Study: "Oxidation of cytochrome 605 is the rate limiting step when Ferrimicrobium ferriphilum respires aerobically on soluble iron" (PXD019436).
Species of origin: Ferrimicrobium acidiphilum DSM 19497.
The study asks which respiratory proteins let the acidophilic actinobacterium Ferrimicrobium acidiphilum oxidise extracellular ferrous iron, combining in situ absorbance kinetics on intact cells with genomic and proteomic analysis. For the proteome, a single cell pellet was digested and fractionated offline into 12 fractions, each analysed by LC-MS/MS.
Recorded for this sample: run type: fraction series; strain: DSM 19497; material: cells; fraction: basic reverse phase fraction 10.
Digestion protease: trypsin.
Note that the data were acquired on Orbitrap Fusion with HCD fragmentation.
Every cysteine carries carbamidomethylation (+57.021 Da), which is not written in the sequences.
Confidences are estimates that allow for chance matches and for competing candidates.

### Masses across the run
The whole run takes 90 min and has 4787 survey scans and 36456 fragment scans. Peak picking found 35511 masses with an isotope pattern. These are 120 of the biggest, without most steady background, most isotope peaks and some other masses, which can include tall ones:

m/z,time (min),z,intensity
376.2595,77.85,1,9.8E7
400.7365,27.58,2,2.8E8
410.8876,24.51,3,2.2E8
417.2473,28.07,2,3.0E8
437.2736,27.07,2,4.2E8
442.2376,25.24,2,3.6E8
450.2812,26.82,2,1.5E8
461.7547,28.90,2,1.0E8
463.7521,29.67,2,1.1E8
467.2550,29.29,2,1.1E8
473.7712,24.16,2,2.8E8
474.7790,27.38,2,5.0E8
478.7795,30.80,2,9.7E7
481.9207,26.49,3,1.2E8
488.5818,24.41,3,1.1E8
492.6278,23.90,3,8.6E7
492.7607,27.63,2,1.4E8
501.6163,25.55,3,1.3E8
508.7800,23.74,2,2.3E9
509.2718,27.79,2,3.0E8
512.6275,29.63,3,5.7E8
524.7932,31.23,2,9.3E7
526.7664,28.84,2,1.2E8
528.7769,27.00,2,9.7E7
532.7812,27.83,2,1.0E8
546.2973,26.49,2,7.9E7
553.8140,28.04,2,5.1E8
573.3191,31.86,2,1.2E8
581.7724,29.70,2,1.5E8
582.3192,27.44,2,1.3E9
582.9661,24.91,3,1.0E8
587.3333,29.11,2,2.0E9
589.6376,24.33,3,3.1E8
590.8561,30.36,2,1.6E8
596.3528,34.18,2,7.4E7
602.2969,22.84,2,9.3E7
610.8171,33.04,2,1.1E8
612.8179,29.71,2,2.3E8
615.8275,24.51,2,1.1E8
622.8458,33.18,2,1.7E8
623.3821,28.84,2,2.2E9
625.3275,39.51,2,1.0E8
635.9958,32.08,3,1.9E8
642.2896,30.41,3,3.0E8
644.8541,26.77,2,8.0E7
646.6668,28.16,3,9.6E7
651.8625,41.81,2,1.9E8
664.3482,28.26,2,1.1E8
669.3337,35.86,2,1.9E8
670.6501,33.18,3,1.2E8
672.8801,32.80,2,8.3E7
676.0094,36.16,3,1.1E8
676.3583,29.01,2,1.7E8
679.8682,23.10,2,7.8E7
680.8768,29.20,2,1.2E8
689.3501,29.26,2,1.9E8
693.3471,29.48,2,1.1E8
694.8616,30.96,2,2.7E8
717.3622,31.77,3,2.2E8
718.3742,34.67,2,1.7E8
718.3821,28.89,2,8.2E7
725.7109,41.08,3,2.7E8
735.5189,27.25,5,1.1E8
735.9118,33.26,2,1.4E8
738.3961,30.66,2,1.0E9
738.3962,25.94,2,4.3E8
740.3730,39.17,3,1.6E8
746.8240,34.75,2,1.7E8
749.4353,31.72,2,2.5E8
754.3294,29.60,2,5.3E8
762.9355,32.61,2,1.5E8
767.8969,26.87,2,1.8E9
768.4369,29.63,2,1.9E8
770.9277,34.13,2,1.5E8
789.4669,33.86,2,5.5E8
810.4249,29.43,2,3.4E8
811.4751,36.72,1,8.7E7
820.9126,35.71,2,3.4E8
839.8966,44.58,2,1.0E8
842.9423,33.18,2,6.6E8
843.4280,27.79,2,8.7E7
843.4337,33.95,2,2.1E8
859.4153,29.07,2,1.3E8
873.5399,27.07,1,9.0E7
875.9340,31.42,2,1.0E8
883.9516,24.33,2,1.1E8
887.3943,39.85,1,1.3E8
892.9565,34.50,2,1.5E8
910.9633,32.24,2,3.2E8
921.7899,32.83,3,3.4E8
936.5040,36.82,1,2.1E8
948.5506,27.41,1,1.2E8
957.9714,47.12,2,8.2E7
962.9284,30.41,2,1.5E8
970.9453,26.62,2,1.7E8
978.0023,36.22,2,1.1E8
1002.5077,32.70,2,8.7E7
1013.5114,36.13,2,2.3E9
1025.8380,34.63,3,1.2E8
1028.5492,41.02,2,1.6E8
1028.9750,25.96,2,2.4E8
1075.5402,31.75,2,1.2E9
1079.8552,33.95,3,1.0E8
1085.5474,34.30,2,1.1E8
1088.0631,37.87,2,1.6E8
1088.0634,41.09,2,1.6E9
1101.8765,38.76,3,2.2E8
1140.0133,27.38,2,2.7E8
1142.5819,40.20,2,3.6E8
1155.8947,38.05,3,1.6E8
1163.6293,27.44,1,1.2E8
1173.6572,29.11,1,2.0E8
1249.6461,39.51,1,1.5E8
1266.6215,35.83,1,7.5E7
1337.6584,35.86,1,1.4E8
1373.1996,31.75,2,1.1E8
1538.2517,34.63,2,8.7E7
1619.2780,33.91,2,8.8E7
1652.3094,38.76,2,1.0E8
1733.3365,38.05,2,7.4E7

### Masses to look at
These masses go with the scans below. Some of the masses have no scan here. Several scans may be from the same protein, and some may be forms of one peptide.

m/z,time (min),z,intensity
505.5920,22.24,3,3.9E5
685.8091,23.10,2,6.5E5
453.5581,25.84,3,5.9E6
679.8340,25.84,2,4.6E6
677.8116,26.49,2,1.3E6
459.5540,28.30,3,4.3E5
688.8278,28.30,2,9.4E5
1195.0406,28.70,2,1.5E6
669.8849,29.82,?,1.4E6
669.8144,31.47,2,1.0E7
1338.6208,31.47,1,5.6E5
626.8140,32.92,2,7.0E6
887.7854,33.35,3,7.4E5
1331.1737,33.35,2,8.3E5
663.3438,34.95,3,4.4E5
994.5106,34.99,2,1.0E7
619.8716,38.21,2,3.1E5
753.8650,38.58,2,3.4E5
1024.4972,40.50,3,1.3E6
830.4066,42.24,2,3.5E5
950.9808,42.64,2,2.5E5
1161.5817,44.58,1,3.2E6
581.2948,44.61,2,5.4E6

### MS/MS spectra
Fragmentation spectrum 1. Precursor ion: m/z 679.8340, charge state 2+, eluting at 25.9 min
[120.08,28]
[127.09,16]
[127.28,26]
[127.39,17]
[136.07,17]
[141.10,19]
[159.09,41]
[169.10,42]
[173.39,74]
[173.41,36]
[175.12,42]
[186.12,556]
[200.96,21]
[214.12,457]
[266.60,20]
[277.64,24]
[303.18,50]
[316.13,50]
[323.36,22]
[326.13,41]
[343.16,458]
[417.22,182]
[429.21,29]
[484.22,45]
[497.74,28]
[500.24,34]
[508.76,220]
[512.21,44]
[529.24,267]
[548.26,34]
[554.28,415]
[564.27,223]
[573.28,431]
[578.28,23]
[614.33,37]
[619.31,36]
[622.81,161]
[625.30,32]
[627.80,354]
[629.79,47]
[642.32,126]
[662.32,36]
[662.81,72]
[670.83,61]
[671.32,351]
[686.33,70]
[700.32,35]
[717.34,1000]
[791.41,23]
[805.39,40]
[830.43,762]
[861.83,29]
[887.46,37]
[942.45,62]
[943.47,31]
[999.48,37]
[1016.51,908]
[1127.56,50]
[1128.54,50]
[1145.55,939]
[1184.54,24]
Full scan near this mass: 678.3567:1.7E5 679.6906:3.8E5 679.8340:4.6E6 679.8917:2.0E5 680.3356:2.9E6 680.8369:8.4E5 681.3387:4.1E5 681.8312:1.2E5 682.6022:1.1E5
Suggested sequence: NVEWLYHNGAR, probability 0.99
Fragment ions: y6 (717.34); y9 (1145.55); y8 (1016.51); y7 (830.43); a2 (186.12); b3 (343.16); b2 (214.12); y9^2+ (573.28); y5 (554.28); p-NH3^2+ (671.32); b4 (529.24); y9-H2O^2+ (564.27); y8^2+ (508.76); y4 (417.22); y10^2+ (622.81); b5 (642.32); b7 (942.45); EW internal (316.13); y3 (303.18); b4-NH3 (512.21); y1 (175.12); b3-NH3 (326.13); imm. W (159.09); b6 (805.39); a5 (614.33); y8-NH3 (999.48); b9-H2O^2+ (548.26); y8-NH3^2+ (500.24); b5-NH3 (625.30); EWL internal (429.21); y5^2+ (277.64); b10 (1184.54); imm. Y (136.07)

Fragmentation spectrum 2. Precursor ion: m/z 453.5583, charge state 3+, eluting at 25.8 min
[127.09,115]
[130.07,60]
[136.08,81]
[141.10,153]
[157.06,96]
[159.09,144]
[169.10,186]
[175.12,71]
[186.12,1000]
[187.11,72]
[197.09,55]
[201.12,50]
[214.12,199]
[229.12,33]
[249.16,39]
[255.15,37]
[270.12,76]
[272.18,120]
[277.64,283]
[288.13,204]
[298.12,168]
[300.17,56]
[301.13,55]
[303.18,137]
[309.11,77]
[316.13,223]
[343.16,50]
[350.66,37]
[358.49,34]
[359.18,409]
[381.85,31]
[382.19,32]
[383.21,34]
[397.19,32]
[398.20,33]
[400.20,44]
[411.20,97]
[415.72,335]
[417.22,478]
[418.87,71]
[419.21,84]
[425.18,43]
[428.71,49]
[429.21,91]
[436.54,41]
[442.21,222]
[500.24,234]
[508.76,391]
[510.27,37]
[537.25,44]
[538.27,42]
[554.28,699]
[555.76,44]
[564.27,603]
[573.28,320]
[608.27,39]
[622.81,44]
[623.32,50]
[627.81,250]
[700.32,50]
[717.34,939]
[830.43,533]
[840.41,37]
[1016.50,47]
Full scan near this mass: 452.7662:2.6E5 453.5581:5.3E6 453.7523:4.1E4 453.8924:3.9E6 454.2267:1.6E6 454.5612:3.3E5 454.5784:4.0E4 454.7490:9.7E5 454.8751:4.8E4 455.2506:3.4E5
Same neutral mass as scan 1, in a different charge state and at about the same time. The peaks in common include that scan's y5, y5^2+, y6, y7, y8, y8^2+, y9^2+ and y10^2+.
Suggested sequence: NVEWLYHNGAR, probability 0.99
Fragment ions: a2 (186.12); y6 (717.34); y5 (554.28); y9-H2O^2+ (564.27); y7 (830.43); y4 (417.22); y6^2+ (359.18); y8^2+ (508.76); y7^2+ (415.72); y9^2+ (573.28); y5^2+ (277.64); y8-NH3^2+ (500.24); EW internal (316.13); EW-CO internal (288.13); b2 (214.12); EW-H2O internal (298.12); imm. W (159.09); y3 (303.18); WL-CO internal (272.18); EWL-H2O internal (411.20); EWL internal (429.21); imm. Y (136.08); y1 (175.12); WL internal (300.17); b2-NH3 (197.09); YH internal (301.13); VE-CO internal (201.12); b3 (343.16); y6-NH3 (700.32); y10^2+ isotope (623.32); y8 (1016.50); y5-NH3 (537.25); y4-NH3 (400.20); y10^2+ (622.81); y6-NH3^2+ (350.66); VE internal (229.12)

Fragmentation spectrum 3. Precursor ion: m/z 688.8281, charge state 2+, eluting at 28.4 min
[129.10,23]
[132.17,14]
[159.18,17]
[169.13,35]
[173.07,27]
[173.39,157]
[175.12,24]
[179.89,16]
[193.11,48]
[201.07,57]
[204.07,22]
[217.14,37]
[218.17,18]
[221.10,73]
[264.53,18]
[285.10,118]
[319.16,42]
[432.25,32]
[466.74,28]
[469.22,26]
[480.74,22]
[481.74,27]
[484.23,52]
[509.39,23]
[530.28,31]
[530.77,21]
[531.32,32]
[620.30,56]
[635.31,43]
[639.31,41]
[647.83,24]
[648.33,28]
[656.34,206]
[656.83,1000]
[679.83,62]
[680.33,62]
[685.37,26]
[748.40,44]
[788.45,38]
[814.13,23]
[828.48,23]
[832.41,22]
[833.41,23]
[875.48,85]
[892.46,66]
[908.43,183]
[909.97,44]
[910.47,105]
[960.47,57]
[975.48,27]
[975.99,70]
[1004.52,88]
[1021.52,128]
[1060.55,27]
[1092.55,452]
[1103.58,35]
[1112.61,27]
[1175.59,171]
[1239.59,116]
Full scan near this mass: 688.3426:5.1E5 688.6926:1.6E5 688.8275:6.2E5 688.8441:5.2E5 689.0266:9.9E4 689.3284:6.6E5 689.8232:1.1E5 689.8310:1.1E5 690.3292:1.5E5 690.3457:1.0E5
Suggested sequence: HM(ox)AICLSLMER, probability 0.99
Fragment ions: y9 (1092.55); y7 (908.43); y10-CH4SO (1175.59); y8 (1021.52); b2 (285.10); y10 (1239.59); b2-CH4SO (221.10); p-H2O^2+ (679.83); p-H2O^2+ isotope (680.33); y10^2+ (620.30); y6 (748.40); y5 (635.31); y4-H2O (530.28); b4 (469.22); y1 (175.12)

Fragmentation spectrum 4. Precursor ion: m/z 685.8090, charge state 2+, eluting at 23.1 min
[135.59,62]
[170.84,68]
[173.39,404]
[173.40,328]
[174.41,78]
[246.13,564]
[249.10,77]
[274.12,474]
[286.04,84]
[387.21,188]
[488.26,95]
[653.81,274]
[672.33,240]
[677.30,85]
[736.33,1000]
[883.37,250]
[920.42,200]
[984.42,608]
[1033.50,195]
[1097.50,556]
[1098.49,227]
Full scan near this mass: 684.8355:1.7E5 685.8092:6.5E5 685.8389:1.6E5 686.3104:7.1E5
Suggested sequence: CILTM(ox)PETM(ox)SR, probability 0.90
Fragment ions: y6 (736.33); y8 (984.42); a2 (246.13); y9 (1097.50); b2 (274.12); p-CH4SO^2+ (653.81); y7 (883.37); y6-CH4SO (672.33); y8-CH4SO (920.42); y9-CH4SO (1033.50); b3 (387.21); b4 (488.26); p-NH3^2+ (677.30)

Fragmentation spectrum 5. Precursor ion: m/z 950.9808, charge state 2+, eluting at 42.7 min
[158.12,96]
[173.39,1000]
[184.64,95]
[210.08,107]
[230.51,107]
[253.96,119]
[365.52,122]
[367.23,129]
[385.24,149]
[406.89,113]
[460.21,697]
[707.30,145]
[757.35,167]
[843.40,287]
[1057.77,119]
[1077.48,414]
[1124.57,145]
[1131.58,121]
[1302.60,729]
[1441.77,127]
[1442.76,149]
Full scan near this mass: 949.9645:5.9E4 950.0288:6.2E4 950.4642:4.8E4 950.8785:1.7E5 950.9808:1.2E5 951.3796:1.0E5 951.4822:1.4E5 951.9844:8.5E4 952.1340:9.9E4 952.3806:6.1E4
Suggested sequence: AISLLTPGAPLDYEPQSE, probability 0.60
Fragment ions: y12 (1302.60); y4 (460.21); y9 (1077.48); b4 (385.24); b4-H2O (367.23); b14 (1441.77)

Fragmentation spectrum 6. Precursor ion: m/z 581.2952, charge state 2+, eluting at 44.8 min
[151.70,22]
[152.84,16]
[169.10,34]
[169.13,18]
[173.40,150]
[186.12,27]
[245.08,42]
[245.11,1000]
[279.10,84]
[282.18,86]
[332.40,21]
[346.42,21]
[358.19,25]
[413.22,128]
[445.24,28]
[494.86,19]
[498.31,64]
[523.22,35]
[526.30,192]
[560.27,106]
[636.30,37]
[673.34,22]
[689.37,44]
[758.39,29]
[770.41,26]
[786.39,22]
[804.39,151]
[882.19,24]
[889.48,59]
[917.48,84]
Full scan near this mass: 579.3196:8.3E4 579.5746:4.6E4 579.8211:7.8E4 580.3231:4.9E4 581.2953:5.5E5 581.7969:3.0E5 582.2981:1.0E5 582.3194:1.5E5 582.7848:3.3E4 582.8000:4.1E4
Suggested sequence: YDIPFPAIPE, probability 0.99
Fragment ions: y2 (245.11); PFPAI internal (526.30); b7 (804.39); PFPA internal (413.22); PAI internal (282.18); b2 (279.10); b8 (917.48); a8 (889.48); b5 (636.30); PA internal (169.10); y7 (770.41); y3 (358.19)

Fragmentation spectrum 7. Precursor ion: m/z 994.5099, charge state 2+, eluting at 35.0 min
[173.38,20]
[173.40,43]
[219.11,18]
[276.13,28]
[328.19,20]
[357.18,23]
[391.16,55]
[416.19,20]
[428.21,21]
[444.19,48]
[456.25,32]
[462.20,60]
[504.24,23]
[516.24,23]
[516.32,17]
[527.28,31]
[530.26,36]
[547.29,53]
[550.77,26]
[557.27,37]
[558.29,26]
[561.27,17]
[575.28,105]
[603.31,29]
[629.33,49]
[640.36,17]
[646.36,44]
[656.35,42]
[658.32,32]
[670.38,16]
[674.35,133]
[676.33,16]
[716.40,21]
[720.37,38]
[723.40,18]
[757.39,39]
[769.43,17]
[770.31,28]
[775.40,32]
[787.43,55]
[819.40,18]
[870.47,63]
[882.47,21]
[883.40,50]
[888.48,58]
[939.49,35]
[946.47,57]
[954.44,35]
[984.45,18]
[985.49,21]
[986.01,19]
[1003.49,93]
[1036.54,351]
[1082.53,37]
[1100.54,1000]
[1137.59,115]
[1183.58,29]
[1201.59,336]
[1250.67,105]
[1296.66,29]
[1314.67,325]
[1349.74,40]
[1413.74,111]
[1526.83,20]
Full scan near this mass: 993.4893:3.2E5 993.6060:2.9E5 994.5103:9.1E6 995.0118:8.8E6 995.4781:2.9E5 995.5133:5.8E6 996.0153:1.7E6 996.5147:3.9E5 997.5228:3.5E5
Suggested sequence: AFGADLVLTPGPEGM(ox)GGAIAK, probability 0.98
Fragment ions: y12 (1100.54); y12-CH4SO (1036.54); y13 (1201.59); y14 (1314.67); b7 (674.35); y13-CH4SO (1137.59); y15 (1413.74); y14-CH4SO (1250.67); b6 (575.28); y11 (1003.49); b9-H2O (870.47); b5 (462.20); b9 (888.48); y10 (946.47); b8 (787.43); FGAD internal (391.16); a6 (547.29); b5-H2O (444.19); a7 (646.36); y15-CH4SO (1349.74); y8 (720.37); b6-H2O (557.27); y12-H2O (1082.53); y11-CH4SO (939.49); y14-H2O (1296.66); y13-H2O (1183.58); b3 (276.13); y12^2+ (550.77); GADL internal (357.18); y10-CH4SO (882.47); y16 (1526.83); DLV internal (328.19); b2 (219.11); b8-H2O (769.43); y6 (516.32)

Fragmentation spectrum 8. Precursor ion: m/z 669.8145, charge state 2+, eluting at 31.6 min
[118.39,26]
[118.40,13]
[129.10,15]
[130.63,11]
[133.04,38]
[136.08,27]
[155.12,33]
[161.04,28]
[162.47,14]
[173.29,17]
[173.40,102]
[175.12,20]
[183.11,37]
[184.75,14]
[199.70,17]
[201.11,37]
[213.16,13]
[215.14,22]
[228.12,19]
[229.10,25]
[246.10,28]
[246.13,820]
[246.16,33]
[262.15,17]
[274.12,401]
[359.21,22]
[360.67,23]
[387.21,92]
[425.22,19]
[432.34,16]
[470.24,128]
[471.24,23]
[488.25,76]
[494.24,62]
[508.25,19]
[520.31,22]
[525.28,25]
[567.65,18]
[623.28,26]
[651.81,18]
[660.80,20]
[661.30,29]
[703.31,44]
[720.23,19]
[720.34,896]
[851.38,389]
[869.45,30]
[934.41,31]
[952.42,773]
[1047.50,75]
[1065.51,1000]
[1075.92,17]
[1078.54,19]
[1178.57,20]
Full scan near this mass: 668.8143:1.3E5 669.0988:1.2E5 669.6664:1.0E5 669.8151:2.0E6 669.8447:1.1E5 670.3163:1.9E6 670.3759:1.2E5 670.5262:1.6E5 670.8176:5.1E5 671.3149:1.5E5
Against scan 4, this peptide measures about 31.99 Da lighter. The peaks in common include scan 4's b2, b3 and b4. Moved by the same mass: that scan's y7 to 851.38, y8 to 952.42, y9 to 1065.51.
Suggested sequence: CILTMPETMSR, probability 0.99
Fragment ions: y9 (1065.51); y6 (720.34); a2 (246.13); y8 (952.42); b2 (274.12); y7 (851.38); b4-H2O (470.24); b3 (387.21); b4 (488.25); y9-H2O (1047.50); y4 (494.24); y6-NH3 (703.31); a1 (133.04); MP-CO internal (201.11); y8-H2O (934.41); p-NH3^2+ (661.30); y5 (623.28); MP internal (229.10); y6^2+ (360.67); a3 (359.21); LT internal (215.14); y10 (1178.57); p-H2O^2+ (660.80); y1 (175.12); y2 (262.15)

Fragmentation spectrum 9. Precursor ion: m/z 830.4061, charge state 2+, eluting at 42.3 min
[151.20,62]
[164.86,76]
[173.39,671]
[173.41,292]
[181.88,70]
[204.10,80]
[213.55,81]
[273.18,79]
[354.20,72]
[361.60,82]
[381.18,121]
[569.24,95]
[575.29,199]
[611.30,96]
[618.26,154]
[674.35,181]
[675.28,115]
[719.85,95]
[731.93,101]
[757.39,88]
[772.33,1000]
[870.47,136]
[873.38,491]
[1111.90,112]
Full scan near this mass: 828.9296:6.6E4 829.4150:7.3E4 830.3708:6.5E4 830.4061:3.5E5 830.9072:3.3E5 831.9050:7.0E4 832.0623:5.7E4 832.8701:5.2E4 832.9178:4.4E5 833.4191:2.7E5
Against scan 7, the neutral mass is about 328.21 Da lighter. Shared peaks include scan 7's b6 and b7. Moved by the same mass: scan 7's y10 to 618.26 (y7 here), y11 to 675.28 (y8 here), y12 to 772.33 (y9 here), y13 to 873.38 (y10 here).
Suggested sequence: AFGADLVLTPGPEGMGGA, probability 0.90
Fragment ions: y9 (772.33); y10 (873.38); b6 (575.29); b7 (674.35); y7 (618.26); b9-H2O (870.47); PGPE internal (381.18); y8 (675.28); PGPEGM internal (569.24); y3 (204.10)

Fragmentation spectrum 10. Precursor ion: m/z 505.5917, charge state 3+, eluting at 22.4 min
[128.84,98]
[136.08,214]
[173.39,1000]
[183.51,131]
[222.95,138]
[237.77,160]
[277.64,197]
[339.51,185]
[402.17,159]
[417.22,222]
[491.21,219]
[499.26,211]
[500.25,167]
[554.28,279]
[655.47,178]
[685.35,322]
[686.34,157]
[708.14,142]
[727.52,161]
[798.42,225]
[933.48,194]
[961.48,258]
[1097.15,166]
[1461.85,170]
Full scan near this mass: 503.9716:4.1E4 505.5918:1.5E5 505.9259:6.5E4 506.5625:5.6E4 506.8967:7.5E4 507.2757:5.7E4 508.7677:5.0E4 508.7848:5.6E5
Compared with scan 1, this peptide measures about 156.10 Da heavier. The peaks in common include scan 1's y4, y5 and y5^2+. Moved by the same mass: scan 1's b3 to 499.26 (b4 here), b4 to 685.35 (b5 here), b5 to 798.42 (b6 here), b6 to 961.48 (b7 here).
Suggested sequence: RNVEWLYHNGAR, probability 0.90
Fragment ions: b5 (685.35); y5 (554.28); b7 (961.48); b6 (798.42); y4 (417.22); imm. Y (136.08); b4 (499.26); y5^2+ (277.64)

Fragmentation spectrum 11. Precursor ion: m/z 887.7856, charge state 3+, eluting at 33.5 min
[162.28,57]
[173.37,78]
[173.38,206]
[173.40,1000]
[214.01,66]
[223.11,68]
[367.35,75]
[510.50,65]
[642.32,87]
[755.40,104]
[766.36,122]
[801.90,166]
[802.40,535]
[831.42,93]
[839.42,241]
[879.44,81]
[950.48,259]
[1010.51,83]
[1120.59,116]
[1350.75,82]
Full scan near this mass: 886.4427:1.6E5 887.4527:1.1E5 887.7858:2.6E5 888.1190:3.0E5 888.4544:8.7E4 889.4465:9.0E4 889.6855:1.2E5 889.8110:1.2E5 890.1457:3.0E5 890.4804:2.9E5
Suggested sequence: VNQNSVIVEPTSGNTGIALAM(ox)VCAAK with an M+1 precursor, probability 0.90
Fragment ions: y9 (950.48); y17^2+ (839.42); y7 (766.36); y11 (1120.59); b7 (755.40); b6 (642.32); y8 (879.44)

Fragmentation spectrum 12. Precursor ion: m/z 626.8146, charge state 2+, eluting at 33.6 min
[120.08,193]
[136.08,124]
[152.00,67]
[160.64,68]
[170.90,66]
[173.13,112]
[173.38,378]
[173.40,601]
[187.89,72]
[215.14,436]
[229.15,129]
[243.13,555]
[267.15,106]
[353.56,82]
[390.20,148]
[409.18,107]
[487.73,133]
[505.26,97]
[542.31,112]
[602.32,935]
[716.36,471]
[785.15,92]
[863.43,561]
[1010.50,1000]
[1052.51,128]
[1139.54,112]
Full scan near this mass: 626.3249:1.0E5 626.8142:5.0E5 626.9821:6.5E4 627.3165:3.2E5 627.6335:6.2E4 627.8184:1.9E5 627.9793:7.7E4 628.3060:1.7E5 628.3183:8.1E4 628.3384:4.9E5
Suggested sequence: LEFFNPGN(deam)SVK, probability 0.90
Fragment ions: y9 (1010.50); y6 (602.32); y8 (863.43); b2 (243.13); y7 (716.36); a2 (215.14); imm. F (120.08); b3 (390.20); y2-NH3 (229.15); y10 (1139.54); y5 (505.26)

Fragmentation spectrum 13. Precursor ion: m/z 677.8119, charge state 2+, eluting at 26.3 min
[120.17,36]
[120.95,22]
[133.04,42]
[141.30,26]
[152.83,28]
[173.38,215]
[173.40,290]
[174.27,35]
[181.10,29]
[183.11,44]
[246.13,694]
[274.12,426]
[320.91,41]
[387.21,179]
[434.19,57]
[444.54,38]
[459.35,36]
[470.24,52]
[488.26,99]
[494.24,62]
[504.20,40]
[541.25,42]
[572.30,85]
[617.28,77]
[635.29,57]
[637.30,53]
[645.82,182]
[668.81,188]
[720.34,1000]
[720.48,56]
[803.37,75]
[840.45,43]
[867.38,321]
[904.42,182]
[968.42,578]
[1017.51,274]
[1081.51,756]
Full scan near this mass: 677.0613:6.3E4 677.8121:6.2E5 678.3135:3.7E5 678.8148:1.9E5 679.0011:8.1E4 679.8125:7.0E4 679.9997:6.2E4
Relative to scan 4, the neutral mass is about 15.99 Da lighter. Recurring here: scan 4's b2, b3 and b4. Moved by the same mass: scan 4's y6 to 720.34, y7 to 867.38, y8 to 968.42, y9 to 1081.51.
Suggested sequence: CILTM(ox)PETMSR, probability 0.99
Fragment ions: y6 (720.34); y9 (1081.51); a2 (246.13); y8 (968.42); b2 (274.12); y7 (867.38); y9-CH4SO (1017.51); p-H2O^2+ (668.81); y8-CH4SO (904.42); p-CH4SO^2+ (645.82); b3 (387.21); b4 (488.26); b5-H2O (617.28); y7-CH4SO (803.37); y4 (494.24); y7^2+ (434.19); b5 (635.29); b4-H2O (470.24); y9^2+ (541.25); a1 (133.04)

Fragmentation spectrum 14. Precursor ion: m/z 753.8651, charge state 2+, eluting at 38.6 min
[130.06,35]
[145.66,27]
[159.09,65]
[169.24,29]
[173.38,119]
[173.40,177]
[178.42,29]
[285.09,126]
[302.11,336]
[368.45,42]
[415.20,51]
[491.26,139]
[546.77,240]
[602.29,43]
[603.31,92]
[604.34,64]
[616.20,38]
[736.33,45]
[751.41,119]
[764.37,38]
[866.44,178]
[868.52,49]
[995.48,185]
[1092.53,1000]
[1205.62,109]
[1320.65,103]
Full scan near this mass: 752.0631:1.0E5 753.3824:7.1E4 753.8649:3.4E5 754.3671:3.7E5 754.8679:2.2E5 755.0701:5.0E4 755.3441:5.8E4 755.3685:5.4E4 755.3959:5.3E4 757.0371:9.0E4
Suggested sequence: WDLPEDFISTQR, probability 0.99
Fragment ions: y9 (1092.53); b2 (302.11); y9^2+ (546.77); y8 (995.48); y7 (866.44); y4 (491.26); y6 (751.41); y10 (1205.62); y11 (1320.65); y10^2+ (603.31); imm. W (159.09); y5 (604.34); b3 (415.20)

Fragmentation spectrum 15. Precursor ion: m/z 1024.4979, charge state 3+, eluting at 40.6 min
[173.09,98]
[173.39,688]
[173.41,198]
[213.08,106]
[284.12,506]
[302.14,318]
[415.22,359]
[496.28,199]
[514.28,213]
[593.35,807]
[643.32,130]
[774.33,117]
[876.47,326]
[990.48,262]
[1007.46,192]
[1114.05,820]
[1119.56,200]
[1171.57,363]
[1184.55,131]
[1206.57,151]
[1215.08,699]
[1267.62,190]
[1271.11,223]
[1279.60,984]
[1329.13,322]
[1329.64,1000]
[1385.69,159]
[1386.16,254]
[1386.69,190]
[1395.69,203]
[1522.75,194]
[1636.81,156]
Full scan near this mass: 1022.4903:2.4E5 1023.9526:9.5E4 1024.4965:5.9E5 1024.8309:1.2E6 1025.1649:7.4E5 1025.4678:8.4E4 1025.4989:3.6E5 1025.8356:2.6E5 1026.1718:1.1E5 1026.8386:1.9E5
Suggested sequence: ATELVESDPTYVMLQQFENPAN(deam)PAIHR, probability 0.85
Fragment ions: y23^2+ isotope (1329.64); y22^2+ (1279.60); y19^2+ (1114.05); y5 (593.35); y21^2+ (1215.08); b3-H2O (284.12); y20^2+ (1171.57); b4 (415.22); y8 (876.47); y23^2+ (1329.13); b3 (302.14); y22-NH3^2+ (1271.11); b5 (514.28); y10 (1119.56); b5-H2O (496.28); y13 (1522.75); y24^2+ (1385.69); b11 (1206.57); b6 (643.32); b2 (173.09)

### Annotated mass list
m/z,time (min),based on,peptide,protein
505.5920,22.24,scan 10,RNVEWLYHNGAR,p-aminobenzoate N-oxygenase AurF (A0A0D8FUP8)
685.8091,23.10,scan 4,CILTM(ox)PETM(ox)SR,cysK1
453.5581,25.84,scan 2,NVEWLYHNGAR,p-aminobenzoate N-oxygenase AurF (A0A0D8FUP8)
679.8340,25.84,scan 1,NVEWLYHNGAR,p-aminobenzoate N-oxygenase AurF (A0A0D8FUP8)
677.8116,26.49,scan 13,CILTM(ox)PETMSR,cysK1
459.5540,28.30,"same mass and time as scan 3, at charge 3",HM(ox)AICLSLMER,p-aminobenzoate N-oxygenase AurF (A0A0D8FUP8)
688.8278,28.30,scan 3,HM(ox)AICLSLMER,p-aminobenzoate N-oxygenase AurF (A0A0D8FUP8)
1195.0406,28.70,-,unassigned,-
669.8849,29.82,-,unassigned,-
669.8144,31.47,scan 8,CILTMPETMSR,cysK1
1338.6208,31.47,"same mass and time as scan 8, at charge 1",CILTMPETMSR,cysK1
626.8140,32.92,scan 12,LEFFNPGN(deam)SVK,cysK1
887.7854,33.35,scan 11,VNQNSVIVEPTSGNTGIALAM(ox)VCAAK with an M+1 precursor,cysK1
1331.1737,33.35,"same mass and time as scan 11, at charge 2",VNQNSVIVEPTSGNTGIALAM(ox)VCAAK with an M+1 precursor,cysK1
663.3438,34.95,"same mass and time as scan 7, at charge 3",AFGADLVLTPGPEGM(ox)GGAIAK,cysK1
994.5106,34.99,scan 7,AFGADLVLTPGPEGM(ox)GGAIAK,cysK1
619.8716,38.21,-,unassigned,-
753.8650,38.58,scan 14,WDLPEDFISTQR,p-aminobenzoate N-oxygenase AurF (A0A0D8FUP8)
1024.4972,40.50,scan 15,ATELVESDPTYVMLQQFENPAN(deam)PAIHR,cysK1
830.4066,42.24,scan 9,AFGADLVLTPGPEGMGGA,cysK1
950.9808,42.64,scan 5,AISLLTPGAPLDYEPQSE (uncertain),"p-aminobenzoate N-oxygenase AurF (A0A0D8FUP8), if the peptide is right"
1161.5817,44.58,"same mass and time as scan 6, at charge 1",YDIPFPAIPE,p-aminobenzoate N-oxygenase AurF (A0A0D8FUP8)
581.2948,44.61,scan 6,YDIPFPAIPE,p-aminobenzoate N-oxygenase AurF (A0A0D8FUP8)

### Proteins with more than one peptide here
- Scans 1, 2, 3, 6, 10 and 14: 5 peptides of p-aminobenzoate N-oxygenase AurF (FEAC_14740, A0A0D8FUP8). These scans cover residues 149-160, 218-228, 264-275 and 312-321 of its 341 residues. Scan 5 may belong here too.
- Scans 4, 7, 8, 9, 11, 12, 13 and 15: 6 peptides of Cysteine synthase (cysK1, A0A0D8FRU4). These scans cover residues 34-44, 61-86, 90-100 and 108-155 of its 310 residues.